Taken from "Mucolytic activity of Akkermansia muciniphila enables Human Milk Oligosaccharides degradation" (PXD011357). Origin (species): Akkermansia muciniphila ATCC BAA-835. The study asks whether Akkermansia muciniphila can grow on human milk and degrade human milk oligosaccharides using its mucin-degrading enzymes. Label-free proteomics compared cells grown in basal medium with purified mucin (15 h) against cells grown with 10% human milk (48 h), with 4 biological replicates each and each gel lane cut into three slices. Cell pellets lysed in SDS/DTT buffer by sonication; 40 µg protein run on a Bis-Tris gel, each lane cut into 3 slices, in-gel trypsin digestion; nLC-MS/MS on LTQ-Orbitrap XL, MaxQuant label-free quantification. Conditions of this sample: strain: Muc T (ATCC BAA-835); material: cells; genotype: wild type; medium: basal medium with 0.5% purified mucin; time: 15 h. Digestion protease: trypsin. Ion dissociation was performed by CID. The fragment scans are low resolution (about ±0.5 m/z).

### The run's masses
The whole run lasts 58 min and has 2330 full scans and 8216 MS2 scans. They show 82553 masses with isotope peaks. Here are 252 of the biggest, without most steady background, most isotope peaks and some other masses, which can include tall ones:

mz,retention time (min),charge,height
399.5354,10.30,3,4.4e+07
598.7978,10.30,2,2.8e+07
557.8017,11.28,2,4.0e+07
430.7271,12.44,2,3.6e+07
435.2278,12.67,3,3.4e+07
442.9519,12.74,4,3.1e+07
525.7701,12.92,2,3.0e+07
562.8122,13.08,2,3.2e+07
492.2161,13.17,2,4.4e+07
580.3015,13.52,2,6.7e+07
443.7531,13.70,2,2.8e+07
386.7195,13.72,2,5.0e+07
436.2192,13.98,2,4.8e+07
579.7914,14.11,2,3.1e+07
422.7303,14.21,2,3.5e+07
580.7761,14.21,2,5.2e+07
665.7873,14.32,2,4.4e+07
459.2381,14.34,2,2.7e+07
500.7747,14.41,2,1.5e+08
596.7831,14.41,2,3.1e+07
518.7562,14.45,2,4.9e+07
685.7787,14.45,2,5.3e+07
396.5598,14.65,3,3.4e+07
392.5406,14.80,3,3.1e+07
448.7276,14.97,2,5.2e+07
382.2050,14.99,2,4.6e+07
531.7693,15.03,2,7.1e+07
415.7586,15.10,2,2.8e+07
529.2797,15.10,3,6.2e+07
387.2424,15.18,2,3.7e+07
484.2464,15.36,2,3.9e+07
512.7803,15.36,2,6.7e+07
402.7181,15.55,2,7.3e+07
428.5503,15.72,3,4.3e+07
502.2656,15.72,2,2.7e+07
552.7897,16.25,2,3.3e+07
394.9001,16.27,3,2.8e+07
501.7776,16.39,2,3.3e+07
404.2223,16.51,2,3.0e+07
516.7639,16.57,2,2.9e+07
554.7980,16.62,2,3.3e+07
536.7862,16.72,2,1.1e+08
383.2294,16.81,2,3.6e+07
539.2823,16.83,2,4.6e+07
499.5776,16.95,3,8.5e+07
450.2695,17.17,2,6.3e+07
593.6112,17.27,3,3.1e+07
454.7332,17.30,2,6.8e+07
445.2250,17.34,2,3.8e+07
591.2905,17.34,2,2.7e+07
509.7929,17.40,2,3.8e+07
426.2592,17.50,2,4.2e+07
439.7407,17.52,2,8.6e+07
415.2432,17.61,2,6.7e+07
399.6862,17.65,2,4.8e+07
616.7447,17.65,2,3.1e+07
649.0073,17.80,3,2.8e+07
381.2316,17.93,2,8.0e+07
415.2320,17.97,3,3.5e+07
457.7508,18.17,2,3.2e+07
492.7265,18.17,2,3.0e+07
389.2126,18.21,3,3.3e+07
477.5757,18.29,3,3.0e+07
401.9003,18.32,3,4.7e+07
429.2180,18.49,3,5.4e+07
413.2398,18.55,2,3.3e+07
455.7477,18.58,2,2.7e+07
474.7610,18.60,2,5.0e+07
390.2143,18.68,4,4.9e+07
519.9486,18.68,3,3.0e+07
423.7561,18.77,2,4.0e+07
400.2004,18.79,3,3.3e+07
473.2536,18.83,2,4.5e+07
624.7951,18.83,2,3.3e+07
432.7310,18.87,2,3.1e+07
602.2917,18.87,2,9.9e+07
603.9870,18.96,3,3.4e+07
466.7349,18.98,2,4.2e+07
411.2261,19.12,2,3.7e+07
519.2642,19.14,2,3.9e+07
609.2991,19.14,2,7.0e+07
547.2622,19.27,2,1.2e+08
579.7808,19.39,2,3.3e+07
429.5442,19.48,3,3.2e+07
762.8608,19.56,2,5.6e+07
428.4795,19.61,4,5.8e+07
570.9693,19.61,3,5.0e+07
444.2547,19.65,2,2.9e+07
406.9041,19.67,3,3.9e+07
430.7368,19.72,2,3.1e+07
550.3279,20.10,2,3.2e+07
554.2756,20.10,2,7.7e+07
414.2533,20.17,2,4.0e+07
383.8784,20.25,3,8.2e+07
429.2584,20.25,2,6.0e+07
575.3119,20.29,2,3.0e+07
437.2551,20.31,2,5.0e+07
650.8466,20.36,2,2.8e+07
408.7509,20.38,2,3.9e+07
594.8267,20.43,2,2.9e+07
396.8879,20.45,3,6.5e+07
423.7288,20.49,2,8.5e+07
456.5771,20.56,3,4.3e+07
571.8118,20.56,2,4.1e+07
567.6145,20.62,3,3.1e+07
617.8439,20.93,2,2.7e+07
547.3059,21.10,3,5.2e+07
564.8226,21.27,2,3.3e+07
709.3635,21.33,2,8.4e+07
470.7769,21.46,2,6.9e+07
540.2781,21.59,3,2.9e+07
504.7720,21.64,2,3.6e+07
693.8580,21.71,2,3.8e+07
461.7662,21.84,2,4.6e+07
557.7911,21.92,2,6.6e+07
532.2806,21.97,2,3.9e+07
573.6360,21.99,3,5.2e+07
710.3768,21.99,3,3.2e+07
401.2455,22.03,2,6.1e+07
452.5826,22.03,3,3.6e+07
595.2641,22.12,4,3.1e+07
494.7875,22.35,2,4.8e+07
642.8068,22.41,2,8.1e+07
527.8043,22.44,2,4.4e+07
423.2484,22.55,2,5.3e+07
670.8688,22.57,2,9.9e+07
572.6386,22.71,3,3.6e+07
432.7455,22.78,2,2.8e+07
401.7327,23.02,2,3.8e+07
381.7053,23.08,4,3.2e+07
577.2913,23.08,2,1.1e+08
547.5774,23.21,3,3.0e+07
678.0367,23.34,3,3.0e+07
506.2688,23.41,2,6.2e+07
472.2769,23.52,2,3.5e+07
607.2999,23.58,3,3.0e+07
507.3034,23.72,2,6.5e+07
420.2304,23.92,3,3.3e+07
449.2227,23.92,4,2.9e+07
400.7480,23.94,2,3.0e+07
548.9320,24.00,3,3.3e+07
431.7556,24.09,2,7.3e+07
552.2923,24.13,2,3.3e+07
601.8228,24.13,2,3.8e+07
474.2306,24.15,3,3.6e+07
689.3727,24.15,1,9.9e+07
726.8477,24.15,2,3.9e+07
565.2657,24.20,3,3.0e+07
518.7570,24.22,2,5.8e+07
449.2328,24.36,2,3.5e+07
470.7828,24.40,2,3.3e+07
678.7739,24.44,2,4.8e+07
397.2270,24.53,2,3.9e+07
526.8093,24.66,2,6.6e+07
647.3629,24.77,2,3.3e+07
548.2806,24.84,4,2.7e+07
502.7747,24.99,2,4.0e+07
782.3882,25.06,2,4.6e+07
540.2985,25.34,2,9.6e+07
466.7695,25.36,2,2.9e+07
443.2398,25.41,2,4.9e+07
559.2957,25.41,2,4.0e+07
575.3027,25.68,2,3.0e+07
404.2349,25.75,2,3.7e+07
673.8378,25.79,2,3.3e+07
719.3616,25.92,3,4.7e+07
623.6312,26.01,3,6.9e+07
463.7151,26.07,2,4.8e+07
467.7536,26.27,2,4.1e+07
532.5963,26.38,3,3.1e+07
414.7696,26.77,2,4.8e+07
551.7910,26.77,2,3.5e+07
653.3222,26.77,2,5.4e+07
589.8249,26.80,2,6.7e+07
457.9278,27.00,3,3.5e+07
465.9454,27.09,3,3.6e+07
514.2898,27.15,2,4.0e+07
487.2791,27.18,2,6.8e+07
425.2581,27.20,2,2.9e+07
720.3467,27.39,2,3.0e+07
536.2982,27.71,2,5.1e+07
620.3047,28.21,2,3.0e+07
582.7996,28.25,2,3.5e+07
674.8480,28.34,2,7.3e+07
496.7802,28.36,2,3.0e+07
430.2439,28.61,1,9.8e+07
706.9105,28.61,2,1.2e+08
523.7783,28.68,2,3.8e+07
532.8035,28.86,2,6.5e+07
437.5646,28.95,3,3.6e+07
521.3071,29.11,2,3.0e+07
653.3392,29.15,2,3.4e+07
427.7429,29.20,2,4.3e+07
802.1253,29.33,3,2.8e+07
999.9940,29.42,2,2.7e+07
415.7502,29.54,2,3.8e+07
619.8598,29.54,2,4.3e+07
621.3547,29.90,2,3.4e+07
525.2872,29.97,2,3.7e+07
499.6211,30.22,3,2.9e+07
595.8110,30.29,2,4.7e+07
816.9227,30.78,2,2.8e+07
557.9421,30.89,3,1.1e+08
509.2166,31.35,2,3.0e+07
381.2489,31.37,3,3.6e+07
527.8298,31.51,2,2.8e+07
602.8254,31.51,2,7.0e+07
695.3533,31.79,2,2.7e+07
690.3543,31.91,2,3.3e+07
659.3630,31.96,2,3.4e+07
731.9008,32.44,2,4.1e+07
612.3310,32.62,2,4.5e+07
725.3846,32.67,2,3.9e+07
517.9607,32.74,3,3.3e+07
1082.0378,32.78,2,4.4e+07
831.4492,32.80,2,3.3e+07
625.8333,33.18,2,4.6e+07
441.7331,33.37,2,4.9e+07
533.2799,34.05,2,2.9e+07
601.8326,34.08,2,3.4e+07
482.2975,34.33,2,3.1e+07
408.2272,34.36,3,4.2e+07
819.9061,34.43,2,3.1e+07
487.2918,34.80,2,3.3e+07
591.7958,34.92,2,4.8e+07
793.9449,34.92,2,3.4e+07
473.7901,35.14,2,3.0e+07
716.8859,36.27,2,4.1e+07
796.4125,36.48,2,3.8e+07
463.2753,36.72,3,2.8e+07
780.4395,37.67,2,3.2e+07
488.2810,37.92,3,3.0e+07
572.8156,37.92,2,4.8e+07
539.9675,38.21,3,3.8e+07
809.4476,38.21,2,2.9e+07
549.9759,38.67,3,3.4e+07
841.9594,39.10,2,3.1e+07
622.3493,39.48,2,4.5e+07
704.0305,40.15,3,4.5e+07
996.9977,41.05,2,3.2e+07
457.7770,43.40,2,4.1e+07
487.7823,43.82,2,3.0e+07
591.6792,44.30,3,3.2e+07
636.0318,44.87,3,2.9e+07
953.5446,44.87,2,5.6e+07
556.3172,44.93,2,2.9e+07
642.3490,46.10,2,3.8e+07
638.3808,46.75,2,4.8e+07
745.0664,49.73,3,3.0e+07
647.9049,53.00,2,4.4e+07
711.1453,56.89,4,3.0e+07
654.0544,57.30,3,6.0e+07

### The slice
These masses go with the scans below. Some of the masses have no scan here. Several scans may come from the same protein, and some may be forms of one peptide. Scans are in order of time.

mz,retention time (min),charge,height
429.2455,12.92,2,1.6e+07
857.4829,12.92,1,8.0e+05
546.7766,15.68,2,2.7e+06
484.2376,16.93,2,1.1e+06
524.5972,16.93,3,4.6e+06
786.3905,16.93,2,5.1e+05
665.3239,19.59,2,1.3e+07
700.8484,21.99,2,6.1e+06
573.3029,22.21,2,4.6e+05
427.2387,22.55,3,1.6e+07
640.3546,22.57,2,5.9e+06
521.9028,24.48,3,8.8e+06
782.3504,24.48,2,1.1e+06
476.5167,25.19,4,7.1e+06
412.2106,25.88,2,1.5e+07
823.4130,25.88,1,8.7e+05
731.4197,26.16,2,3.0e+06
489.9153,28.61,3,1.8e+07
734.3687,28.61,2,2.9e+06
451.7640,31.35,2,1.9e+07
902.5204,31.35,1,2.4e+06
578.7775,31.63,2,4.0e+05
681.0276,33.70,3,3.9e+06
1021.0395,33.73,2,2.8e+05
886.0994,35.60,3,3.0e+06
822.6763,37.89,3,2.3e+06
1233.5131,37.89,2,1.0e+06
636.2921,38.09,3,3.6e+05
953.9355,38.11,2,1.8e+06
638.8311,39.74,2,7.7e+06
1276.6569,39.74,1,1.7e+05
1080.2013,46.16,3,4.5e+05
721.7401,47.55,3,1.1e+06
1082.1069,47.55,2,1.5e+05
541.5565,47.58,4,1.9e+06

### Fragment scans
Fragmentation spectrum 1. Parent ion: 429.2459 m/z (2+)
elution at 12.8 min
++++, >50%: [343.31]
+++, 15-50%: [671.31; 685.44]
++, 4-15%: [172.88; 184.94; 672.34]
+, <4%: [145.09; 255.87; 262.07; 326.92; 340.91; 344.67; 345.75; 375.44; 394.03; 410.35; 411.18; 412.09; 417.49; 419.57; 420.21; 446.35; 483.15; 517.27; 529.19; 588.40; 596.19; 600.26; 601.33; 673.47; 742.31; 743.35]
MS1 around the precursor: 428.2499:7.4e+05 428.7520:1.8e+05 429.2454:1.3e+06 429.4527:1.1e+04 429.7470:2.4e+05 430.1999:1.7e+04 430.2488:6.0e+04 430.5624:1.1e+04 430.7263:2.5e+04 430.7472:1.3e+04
Top candidate: TAPAAALSR
Confidence in the match: confident
Fragment annotation: y7^2 (343.31) | y7 (685.44) | b2 (172.88) | y6 (588.40) | y5 (517.27) | y4 (446.35) | b6 (483.15) | b5 (412.09) | b7 (596.19) | precursor-H2O^2 (420.21)

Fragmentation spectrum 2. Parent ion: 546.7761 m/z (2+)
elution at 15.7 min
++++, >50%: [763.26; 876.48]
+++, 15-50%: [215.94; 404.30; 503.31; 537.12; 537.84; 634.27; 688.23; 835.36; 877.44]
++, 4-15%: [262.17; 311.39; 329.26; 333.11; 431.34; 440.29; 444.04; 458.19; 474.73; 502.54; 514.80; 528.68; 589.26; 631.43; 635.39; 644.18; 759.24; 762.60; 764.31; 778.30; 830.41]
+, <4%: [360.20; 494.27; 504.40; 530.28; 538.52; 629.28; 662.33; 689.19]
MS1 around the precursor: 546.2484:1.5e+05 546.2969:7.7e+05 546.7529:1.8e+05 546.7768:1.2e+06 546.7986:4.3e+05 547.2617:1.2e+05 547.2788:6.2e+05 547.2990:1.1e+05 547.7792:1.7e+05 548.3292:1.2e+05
Top candidate: SGIGM(+15.99)SIAANR
Confidence in the match: confident
Fragment annotation: a7 (634.27) | precursor-H2O^2 (537.84) | y10^2 (503.31) | y8 (835.36) | y9^2 (474.73) | y4 (431.34) | y6 (631.43) | y7 (778.30) | b7-H2O (644.18) | y3 (360.20) | b7 (662.33)

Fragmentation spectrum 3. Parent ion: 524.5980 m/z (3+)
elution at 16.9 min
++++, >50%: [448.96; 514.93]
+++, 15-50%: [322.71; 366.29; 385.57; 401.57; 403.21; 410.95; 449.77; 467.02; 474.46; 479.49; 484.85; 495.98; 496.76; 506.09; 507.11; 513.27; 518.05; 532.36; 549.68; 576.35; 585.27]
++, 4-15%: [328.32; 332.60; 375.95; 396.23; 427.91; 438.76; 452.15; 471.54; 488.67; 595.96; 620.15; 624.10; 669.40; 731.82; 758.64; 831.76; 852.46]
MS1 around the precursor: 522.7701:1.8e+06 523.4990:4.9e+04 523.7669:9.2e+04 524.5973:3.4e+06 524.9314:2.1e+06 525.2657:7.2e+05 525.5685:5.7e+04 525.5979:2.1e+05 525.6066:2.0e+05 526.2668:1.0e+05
Top candidate: NKGINGADAQEALDR
Confidence in the match: fairly confident
Fragment annotation: b8^2 (385.57) | y4 (474.46) | b12-H2O^2 (576.35) | b11^2 (549.68) | y3 (403.21) | y6^2 (366.29) | b12^2 or y5-H2O (585.27) | y7^2 (401.57) | b4-NH3 (396.23) | b7^2 (328.32)

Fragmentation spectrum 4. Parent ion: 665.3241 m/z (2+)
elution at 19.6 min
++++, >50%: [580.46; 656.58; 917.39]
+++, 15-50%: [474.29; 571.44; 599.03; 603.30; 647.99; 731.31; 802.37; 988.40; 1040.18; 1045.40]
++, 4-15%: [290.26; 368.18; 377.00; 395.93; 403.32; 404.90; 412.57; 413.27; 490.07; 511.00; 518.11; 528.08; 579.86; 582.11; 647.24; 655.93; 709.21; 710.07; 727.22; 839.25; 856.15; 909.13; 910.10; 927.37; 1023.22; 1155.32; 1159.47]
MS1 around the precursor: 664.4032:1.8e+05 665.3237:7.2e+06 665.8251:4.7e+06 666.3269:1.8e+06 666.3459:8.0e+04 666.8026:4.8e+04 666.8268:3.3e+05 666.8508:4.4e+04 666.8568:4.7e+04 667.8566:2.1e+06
Top candidate: GINGADAQEALDR
Confidence in the match: confident
Fragment annotation: y11^2 (580.46) | precursor-H2O^2 (656.58) | y8 (917.39) | y10 (1045.40) | b11 (1040.18) | y7 (802.37) | y6 (731.31) | y5 (603.30) | y9 (988.40) | b7 (599.03) | y4 (474.29) | b6 (528.08) | b10 (927.37) | b8 (727.22) | b9 (856.15) | y2 (290.26) | y3 (403.32) | b12 (1155.32) | b7-NH3 (582.11) | y11 (1159.47) | b6-NH3 (511.00) | b5 (413.27) | b11-NH3 (1023.22) | b8-H2O (709.21) | b9-NH3 (839.25)

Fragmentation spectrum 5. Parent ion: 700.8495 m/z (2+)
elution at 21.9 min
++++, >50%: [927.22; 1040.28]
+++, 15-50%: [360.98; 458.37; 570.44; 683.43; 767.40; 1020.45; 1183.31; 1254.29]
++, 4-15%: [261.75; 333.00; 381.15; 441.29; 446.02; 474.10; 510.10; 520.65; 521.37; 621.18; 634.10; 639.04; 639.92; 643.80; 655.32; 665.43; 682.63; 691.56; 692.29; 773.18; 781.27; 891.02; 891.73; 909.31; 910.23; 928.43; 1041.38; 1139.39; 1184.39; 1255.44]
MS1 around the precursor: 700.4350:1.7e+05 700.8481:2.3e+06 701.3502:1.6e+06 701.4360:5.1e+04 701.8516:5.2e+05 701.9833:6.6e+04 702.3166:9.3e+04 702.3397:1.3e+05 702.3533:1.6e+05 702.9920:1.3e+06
Top candidate: GGFVIC(+57.02)KEEYAK
Confidence in the match: confident
Fragment annotation: y7 (927.22) | y8 (1040.28) | b9 (1020.45) | b11 (1254.29) | y9^2 (570.44) | b4 (360.98) | y6 (767.40) | b10 (1183.31) | y10^2 (643.80) | y5 (639.04) | b3 (261.75) | a4 (333.00) | y8^2 (520.65) | b8 (891.02) | b5 (474.10) | precursor-H2O^2 (691.56) | y7-H2O (909.31) | y3 (381.15) | y9 (1139.39) | y8 iso1 (1041.38) | y5-H2O (621.18) | b6 (634.10) | y4 (510.10) | b10 iso1 (1184.39) | b11 iso1 (1255.44) | y5 iso1 (639.92)

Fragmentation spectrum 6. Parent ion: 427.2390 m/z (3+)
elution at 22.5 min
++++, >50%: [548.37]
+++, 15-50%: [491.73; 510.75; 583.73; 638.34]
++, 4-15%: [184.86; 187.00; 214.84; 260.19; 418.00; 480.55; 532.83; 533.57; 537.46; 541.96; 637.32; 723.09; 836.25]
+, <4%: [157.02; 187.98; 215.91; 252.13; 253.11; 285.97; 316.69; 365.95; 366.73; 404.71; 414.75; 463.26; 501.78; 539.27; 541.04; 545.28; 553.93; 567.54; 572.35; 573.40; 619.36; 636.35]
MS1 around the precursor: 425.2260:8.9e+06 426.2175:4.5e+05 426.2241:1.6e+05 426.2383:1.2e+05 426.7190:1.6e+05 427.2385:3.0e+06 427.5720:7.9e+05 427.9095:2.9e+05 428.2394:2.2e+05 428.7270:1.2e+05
Top candidate: IAIGADHAGVDLK
Confidence in the match: confident
Fragment annotation: y11^2 (548.37) | y12^2 (583.73) | y10^2 (491.73) | b11^2 (510.75) | b2 (184.86) | y2 (260.19) | y8-H2O (836.25) | b6 (541.04) | a2 (157.02)

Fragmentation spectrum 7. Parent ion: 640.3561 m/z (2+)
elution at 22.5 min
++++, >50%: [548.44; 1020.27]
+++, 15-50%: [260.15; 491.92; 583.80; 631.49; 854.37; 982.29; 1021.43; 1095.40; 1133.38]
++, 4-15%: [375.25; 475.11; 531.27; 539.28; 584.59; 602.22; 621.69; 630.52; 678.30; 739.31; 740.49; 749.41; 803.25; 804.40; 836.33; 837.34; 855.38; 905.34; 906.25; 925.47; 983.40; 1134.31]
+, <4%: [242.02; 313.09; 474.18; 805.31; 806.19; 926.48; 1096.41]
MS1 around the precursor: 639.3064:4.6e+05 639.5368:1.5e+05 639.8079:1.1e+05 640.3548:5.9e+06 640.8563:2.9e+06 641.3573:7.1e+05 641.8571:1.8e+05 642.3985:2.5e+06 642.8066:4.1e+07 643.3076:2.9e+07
Same neutral mass as scan 6, in a different charge state and at about the same time. The peaks in common include that scan's y2, y10^2, y11^2 and y12^2.
Top candidate: IAIGADHAGVDLK
Confidence in the match: confident
Fragment annotation: b11 (1020.27) | y11^2 (548.44) | y10 (982.29) | b11 iso1 (1021.43) | precursor-H2O^2 (631.49) | y10^2 (491.92) | y2 (260.15) | b12 (1133.38) | y8 (854.37) | y12^2 (583.80) | y11 (1095.40) | b10 (905.34) | y7 (739.31) | y8-H2O (836.33) | y10 iso1 (983.40) | y9 (925.47) | b8 (749.41) | b12 iso1 (1134.31) | y8 iso1 (855.38) | y3 (375.25) | y6 (602.22) | b7 (678.30) | y7 iso1 (740.49) | b10 iso1 (906.25) | y11-H2O^2 (539.28) | y5 (531.27) | y2-H2O (242.02) | y9 iso1 (926.48) | y11 iso1 (1096.41) | y4 (474.18)

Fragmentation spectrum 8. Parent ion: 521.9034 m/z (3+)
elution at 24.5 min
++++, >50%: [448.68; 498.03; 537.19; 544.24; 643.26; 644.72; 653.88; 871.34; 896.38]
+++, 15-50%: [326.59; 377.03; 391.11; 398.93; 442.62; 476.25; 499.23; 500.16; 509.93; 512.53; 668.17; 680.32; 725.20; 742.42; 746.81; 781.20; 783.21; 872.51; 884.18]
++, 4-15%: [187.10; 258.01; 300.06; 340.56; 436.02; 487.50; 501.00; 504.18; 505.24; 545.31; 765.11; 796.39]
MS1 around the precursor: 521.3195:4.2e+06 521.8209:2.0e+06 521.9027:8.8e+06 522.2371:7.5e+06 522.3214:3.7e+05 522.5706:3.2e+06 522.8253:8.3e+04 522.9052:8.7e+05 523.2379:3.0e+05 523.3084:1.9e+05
Top candidate: AWGHEVTDMGTMTK
Confidence in the match: fairly confident
Fragment annotation: y12^2 (653.88) | y5 (537.19) | b8^2 (448.68) | b8 (896.38) | y6 (668.17) | y7 (783.21) | b6 (680.32) | y13^2 (746.81) | y8^2 (442.62) | b7^2 (391.11) | y8 (884.18) | b7 (781.20) | b9-H2O^2 (505.24) | b2 (258.01) | b6^2 (340.56)

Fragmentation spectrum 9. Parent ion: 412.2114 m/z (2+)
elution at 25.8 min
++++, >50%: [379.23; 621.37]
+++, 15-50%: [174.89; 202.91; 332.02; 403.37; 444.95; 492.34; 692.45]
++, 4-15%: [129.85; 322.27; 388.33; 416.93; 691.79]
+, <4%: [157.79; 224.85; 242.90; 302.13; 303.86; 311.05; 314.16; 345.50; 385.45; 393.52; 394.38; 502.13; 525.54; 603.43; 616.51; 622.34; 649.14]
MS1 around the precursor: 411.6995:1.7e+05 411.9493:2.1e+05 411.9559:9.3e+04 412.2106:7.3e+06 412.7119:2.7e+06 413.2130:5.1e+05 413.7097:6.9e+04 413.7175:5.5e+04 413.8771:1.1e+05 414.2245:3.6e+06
Top candidate: MAELGFR
Confidence in the match: confident
Fragment annotation: y5 (621.37) | y3 (379.23) | b2 (202.91) | y6 (692.45) | y4 (492.34) | b3 (332.02) | b4 (444.95) | y1 or a2 (174.89) | precursor-H2O^2 (403.37) | y2 (322.27) | b5 (502.13) | b6 (649.14) | y5-H2O^2 (302.13) | y5 iso1 (622.34)

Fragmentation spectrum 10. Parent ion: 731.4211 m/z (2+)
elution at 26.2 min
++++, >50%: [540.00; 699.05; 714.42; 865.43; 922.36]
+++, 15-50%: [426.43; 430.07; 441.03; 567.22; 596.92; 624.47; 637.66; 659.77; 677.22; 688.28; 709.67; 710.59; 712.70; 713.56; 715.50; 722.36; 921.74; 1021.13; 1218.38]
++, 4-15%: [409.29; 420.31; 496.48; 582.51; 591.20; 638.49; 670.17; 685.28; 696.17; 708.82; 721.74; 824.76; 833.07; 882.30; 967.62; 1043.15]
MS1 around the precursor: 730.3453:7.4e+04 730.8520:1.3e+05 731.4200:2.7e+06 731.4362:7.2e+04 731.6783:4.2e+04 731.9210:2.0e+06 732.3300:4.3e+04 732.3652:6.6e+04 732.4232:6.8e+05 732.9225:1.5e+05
Top candidate: VDIIVGPTSPAPAPK
Confidence in the match: fairly confident
Fragment annotation: y10 (922.36) | y9 (865.43) | b5 (540.00) | b13 (1218.38) | precursor-H2O^2 (722.36) | b6 (596.92) | b4 (441.03) | y11 (1021.13) | b9 (882.30)

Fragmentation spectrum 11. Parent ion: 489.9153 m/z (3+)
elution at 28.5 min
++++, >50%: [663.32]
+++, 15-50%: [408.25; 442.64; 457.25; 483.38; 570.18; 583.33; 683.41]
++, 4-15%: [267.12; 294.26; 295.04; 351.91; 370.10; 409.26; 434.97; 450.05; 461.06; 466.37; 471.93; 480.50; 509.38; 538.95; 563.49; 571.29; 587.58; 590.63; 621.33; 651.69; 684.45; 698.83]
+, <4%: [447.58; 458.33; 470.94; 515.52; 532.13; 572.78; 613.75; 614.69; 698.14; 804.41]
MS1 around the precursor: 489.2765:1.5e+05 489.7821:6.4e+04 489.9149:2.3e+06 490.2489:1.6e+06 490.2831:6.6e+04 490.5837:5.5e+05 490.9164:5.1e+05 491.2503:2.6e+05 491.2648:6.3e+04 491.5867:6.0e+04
Top candidate: AAC(+57.02)FGEALKPEFK
Confidence in the match: fairly confident
Fragment annotation: y11^2 (663.32) | y11^3 (442.64) | y10^2 (583.33) | y12^2 (698.83) | y2 (294.26) | b4 (450.05)

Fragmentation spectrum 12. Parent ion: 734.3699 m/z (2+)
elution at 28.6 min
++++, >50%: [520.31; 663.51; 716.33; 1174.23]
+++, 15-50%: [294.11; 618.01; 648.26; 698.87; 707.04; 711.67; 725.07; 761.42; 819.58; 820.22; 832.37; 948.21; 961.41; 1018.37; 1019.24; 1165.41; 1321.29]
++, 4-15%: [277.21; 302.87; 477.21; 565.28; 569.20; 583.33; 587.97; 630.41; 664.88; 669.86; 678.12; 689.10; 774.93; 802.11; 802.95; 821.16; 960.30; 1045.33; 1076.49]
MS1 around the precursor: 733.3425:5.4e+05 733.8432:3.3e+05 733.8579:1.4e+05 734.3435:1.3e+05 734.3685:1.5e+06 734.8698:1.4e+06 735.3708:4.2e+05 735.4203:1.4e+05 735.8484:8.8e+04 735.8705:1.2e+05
The same neutral mass as scan 11, at another charge and at about the same time. The peaks in common include that scan's y2, y10^2, y11^2 and y12^2.
Top candidate: AAC(+57.02)FGEALKPEFK
Confidence in the match: confident
Fragment annotation: y4 (520.31) | y11^2 (663.51) | b11 (1174.23) | b8 (820.22) | y9 (1018.37) | y7 (832.37) | y6 (761.42) | y10 (1165.41) | y5 (648.26) | b7 (707.04) | b9 (948.21) | y8 (961.41) | precursor-H2O^2 (725.07) | y2 (294.11) | y12^2 (698.87) | b12 (1321.29) | b6-H2O (618.01) | y9 iso1 (1019.24) | b3 (302.87) | b8-H2O (802.11) | b10 (1045.33) | b8 iso1 (821.16) | y10^2 (583.33) | b7-H2O (689.10) | y2-NH3 (277.21) | b11^2 (587.97)

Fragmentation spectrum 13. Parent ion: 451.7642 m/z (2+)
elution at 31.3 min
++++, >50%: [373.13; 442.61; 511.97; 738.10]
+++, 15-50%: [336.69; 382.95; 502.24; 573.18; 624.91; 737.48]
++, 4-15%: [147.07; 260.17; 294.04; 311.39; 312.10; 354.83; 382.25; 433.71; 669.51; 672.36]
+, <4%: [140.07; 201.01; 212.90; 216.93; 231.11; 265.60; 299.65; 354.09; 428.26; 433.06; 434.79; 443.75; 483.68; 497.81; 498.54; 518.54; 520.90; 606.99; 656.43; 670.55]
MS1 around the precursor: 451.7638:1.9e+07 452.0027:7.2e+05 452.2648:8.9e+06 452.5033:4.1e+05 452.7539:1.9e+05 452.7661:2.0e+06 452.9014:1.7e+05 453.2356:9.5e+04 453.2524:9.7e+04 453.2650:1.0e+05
Top candidate: ETVAELLK
Confidence in the match: confident
Fragment annotation: y3 (373.13) | precursor-H2O^2 (442.61) | y5 (573.18) | y4 (502.24) | y6^2 (336.69) | y1 (147.07) | y6 (672.36) | y2 (260.17) | b3-H2O (312.10) | b2-H2O (212.90) | b2 (231.11)

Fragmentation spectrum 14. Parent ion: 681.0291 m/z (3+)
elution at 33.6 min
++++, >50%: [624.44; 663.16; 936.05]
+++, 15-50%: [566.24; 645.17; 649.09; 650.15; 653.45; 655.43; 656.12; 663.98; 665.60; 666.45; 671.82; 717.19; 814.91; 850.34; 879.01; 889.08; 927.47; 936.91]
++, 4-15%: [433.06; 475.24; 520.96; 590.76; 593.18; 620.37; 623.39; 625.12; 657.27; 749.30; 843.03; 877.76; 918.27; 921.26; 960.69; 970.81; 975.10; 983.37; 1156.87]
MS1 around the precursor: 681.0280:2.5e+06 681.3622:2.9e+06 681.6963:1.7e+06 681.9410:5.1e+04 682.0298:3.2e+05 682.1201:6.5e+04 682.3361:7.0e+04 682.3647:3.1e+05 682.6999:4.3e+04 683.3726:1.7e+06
Top candidate: GINGADAQEALDRVGITVNK
Confidence in the match: fairly confident
Fragment annotation: y18^2 (936.05) | y18^3 (624.44) | y15^2 (814.91) | b10 (927.47) | y16^2 (850.34) | y17^2 (879.01) | b11^2 (520.96)

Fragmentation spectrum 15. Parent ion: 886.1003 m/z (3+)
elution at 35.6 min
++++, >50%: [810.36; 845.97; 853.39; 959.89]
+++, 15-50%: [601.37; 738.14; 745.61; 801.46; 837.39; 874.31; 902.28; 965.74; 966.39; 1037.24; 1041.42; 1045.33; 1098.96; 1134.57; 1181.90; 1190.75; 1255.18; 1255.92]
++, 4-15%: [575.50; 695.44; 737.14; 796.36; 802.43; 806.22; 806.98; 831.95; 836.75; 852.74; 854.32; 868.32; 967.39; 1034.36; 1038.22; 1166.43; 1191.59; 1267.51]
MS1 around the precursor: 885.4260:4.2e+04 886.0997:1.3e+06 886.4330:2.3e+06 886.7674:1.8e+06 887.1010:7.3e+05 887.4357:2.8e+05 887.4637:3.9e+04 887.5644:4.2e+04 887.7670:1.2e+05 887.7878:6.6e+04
Top candidate: LYNVVHYGVSQETEAIDYDALEK
Confidence in the match: confident
Fragment annotation: b15^2 (845.97) | y7 (853.39) | b14^2 (810.36) | b17^2 (959.89) | y9 (1037.24) | y8 (966.39) | y21^2 or b21^2 (1190.75) | b22^2 (1255.92) | b19^2 (1098.96) | y6 (738.14) | b18^2 (1041.42) | y17^2 (965.74) | b9 (1045.33) | b20^2 (1134.57) | b13^2 (745.61) | b16^2 (902.28) | y9 iso1 (1038.22) | b15-H2O^2 (836.75) | y10 (1166.43) | y11 (1267.51) | b12^2 (695.44) | y8 iso1 (967.39) | y7 iso1 (854.32) | y18^2 (1034.36) | y14^2 (806.22)

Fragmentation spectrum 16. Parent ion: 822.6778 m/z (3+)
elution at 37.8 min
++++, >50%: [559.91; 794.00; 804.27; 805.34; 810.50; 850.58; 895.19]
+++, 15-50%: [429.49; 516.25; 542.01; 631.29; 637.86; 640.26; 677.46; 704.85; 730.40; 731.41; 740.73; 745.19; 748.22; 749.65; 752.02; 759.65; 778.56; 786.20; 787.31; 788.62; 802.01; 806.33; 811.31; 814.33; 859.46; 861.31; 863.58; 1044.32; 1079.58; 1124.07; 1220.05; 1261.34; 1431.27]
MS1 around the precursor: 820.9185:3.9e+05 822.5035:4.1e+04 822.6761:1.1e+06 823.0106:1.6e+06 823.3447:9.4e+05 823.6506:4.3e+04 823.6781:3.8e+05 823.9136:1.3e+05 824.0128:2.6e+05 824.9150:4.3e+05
Top candidate: NSC(+57.02)DYSDYANAVASSIADGTNDR
Confidence in the match: fairly confident
Fragment annotation: b17^2 (895.19) | b14^2 (759.65) | y7 (748.22) | b13 (1431.27) | y6 (677.46) | b11 (1261.34) | b5 (640.26) | b11^2 (631.29) | y21-H2O^2 (1124.07) | y20-NH3^2 or y20-H2O^2 (1044.32) | y8 (861.31)

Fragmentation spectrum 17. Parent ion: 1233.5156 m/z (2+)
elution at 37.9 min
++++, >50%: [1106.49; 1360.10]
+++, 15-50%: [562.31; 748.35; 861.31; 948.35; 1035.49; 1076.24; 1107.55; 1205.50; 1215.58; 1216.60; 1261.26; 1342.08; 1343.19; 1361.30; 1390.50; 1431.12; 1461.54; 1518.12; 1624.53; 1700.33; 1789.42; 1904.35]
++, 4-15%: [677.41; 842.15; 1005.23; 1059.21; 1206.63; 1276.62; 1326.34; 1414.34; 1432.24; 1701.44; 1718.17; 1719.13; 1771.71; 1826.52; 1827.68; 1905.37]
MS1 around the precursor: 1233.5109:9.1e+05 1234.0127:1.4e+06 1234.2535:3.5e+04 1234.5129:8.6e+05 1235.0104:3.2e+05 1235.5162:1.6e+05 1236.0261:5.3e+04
Same neutral mass as scan 16, in a different charge state and at about the same time. Shared peaks include scan 16's b11, y6, y7 and y8.
Top candidate: NSC(+57.02)DYSDYANAVASSIADGTNDR
Confidence in the match: confident
Fragment annotation: y11 (1106.49) | b12 (1360.10) | y10 (1035.49) | b18 (1904.35) | y7 (748.35) | y12 (1205.50) | y14 (1390.50) | y9 (948.35) | y5 (562.31) | b11 (1261.26) | b12 iso1 (1361.30) | y15 (1461.54) | b9 (1076.24) | y11 iso1 (1107.55) | y8 (861.31) | y16 (1624.53) | b17 (1789.42) | y13 (1276.62) | y6 (677.41) | b13-NH3 (1414.34) | y12 iso1 (1206.63) | b9-NH3 (1059.21) | y18 iso1 (1827.68) | b18 iso1 (1905.37) | b8 (1005.23) | y18 (1826.52) | b17-H2O (1771.71) | b7 (842.15)

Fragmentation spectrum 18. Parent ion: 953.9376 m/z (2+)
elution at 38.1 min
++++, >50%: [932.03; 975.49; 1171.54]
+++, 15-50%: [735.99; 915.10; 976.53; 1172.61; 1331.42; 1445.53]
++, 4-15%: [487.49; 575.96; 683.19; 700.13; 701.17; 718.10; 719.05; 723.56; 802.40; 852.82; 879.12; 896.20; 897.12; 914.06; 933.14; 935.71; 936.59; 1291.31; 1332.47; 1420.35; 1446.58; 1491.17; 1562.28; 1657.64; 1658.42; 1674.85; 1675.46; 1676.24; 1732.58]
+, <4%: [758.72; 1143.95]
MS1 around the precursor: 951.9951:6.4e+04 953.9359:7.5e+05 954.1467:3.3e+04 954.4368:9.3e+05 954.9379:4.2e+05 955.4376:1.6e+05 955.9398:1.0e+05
Top candidate: DSTSANC(+57.02)PVPDFEAALGR
Confidence in the match: confident
Fragment annotation: y9 (975.49) | y11 (1171.54) | b9 (932.03) | b9-NH3 (915.10) | b7 (735.99) | y12 (1331.42) | y11 iso1 (1172.61) | y9 iso1 (976.53) | y13 (1445.53) | b16 (1675.46) | b9-H2O (914.06) | y15^2 (802.40) | b7-NH3 (719.05) | b9 iso1 (933.14) | b7-H2O (718.10) | b15 (1562.28) | y16^2 (852.82) | y17^2 (896.20) | b14 (1491.17) | y12 iso1 (1332.47) | b12 (1291.31) | b13 (1420.35) | b6 (575.96) | b17 (1732.58) | b16-H2O (1657.64) | y13 iso1 (1446.58) | y14^2 (758.72)

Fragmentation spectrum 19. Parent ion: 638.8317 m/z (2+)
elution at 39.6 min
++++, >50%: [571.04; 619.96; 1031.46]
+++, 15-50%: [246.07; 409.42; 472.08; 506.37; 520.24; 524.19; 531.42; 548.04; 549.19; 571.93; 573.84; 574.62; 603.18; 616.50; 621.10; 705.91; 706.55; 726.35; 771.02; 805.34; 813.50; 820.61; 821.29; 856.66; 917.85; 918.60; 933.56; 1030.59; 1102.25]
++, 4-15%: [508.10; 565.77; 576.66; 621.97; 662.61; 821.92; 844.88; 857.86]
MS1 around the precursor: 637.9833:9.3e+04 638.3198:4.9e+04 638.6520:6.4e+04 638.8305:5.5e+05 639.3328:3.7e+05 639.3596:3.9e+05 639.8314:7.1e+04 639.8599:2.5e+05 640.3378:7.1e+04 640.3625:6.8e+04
Top candidate: DVEQVAEFIAR
Confidence in the match: confident
Fragment annotation: b5 (571.04) | b9 (1031.46) | y6 (706.55) | b10 (1102.25) | y2 (246.07) | y8 (933.56) | y4 (506.37) | b5 iso1 (571.93) | y7 (805.34) | b4 (472.08)

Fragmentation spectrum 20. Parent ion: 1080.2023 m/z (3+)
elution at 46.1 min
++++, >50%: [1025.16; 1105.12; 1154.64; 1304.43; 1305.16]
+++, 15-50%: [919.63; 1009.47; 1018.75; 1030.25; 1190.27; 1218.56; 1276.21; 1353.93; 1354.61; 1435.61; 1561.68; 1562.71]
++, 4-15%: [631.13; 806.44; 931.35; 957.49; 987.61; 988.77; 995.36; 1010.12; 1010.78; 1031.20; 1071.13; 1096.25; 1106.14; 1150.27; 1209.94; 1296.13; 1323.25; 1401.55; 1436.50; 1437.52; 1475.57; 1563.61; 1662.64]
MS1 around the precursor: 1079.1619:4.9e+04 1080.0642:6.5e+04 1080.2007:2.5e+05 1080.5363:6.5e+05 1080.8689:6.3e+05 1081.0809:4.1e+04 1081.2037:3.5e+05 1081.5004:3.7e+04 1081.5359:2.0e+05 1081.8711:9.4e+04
Top candidate: ALALYVGDQVC(+57.02)PNPEGFSQLKEEVSAFNR
Confidence in the match: fairly confident
Fragment annotation: y19^2 (1105.12) | y18^2 (1025.16) | y23^2 (1304.43) | y20^2 (1154.64) | b10 (1030.25) | y24^2 (1353.93) | y25^2 (1435.61) | b11 (1190.27) | y22^2 (1276.21) | y16^2 (919.63) | y27^3 (1018.75) | y21^2 (1218.56) | y14^2 (806.44) | b24^2 (1323.25) | b6 (631.13) | y25^3 (957.49) | y19-NH3^2 or y19-H2O^2 (1096.25) | y26^3 (995.36) | b9 (931.35) | b13 (1401.55) | b10 iso1 (1031.20) | b27^2 (1475.57)

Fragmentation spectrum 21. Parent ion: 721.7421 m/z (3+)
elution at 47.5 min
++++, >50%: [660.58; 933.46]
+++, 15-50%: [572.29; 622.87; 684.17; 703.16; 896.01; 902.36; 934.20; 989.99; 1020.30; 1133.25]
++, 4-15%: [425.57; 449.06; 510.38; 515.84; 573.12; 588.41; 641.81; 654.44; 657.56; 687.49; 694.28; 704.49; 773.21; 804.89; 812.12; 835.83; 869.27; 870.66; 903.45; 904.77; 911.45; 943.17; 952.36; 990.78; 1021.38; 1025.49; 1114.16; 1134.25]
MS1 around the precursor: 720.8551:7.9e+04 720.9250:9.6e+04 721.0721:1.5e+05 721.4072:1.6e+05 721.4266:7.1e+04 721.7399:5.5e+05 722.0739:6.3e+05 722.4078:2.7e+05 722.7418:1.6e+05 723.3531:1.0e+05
Against scan 7, the neutral mass is about 883.51 Da heavier. Shared peaks include scan 7's b11 and b12. Moved by the same mass, divided by the ion's charge: scan 7's y10^2 to 933.46 (y18^2 here), y11^2 to 989.99 (y19^2 here), y12^2 to 1025.49 (y20^2 here).
Top candidate: IAIGADHAGVDLKETVAELLK
Confidence in the match: confident
Fragment annotation: y19^3 (660.58) | y18^2 (933.46) | y19^2 (989.99) | y10^2 (572.29) | b11 (1020.30) | y8 (902.36) | y20^3 (684.17) | b12 (1133.25) | b18^2 or y17-H2O^2 (896.01) | b19^2 (952.36) | y20^2 (1025.49) | y16^2 (869.27) | y15^2 (812.12) | y17^2 (904.77) | y9^2 (515.84) | b11 iso1 (1021.38) | b12 iso1 (1134.25) | y8 iso1 (903.45) | y7 (773.21)

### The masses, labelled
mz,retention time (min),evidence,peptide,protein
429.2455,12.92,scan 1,TAPAAALSR,glyA
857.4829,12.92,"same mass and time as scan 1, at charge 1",TAPAAALSR,glyA
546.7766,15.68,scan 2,SGIGM(+15.99)SIAANR,glyA
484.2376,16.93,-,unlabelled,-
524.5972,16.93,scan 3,NKGINGADAQEALDR,glyA
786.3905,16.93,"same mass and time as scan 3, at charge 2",NKGINGADAQEALDR,glyA
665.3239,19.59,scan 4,GINGADAQEALDR,glyA
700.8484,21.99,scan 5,GGFVIC(+57.02)KEEYAK,glyA
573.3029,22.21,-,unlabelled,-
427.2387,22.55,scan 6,IAIGADHAGVDLK,glyA
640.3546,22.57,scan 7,IAIGADHAGVDLK,glyA
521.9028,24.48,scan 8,AWGHEVTDMGTMTK,glyA
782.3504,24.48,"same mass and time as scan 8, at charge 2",AWGHEVTDMGTMTK,glyA
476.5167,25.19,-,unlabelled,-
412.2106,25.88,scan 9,MAELGFR,glyA
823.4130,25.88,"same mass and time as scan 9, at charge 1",MAELGFR,glyA
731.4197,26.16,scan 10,VDIIVGPTSPAPAPK,gatA
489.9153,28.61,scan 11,AAC(+57.02)FGEALKPEFK,glyA
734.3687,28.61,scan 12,AAC(+57.02)FGEALKPEFK,glyA
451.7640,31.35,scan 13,ETVAELLK,glyA
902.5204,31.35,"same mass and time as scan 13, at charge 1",ETVAELLK,glyA
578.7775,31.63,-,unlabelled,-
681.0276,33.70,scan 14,GINGADAQEALDRVGITVNK,glyA
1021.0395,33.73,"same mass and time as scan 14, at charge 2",GINGADAQEALDRVGITVNK,glyA
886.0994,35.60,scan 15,LYNVVHYGVSQETEAIDYDALEK,glyA
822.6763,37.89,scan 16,NSC(+57.02)DYSDYANAVASSIADGTNDR,glyA
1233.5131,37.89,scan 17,NSC(+57.02)DYSDYANAVASSIADGTNDR,glyA
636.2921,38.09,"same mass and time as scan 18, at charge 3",DSTSANC(+57.02)PVPDFEAALGR,gatA
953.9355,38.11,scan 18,DSTSANC(+57.02)PVPDFEAALGR,gatA
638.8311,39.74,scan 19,DVEQVAEFIAR,glyA
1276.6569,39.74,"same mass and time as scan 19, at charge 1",DVEQVAEFIAR,glyA
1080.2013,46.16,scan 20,ALALYVGDQVC(+57.02)PNPEGFSQLKEEVSAFNR,glyA
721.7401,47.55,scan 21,IAIGADHAGVDLKETVAELLK,glyA
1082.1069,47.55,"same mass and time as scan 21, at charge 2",IAIGADHAGVDLKETVAELLK,glyA
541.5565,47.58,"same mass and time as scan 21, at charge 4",IAIGADHAGVDLKETVAELLK,glyA

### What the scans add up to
- Scans 1, 2, 3, 4, 5, 6, 7, 8, 9, 11, 12, 13, 14, 15, 16, 17, 19, 20 and 21: 16 peptides of Serine hydroxymethyltransferase (glyA, B2UM06). These scans cover residues 11-68, 75-85, 96-104, 284-306, 382-393, 416-428, 445-451, 468-489 and 521-560 of its 566 residues.
- Scans 10 and 18: 2 peptides of Glutamyl-tRNA(Gln) amidotransferase subunit A (gatA, B2UMP4). These scans cover residues 229-246 and 388-402 of its 470 residues.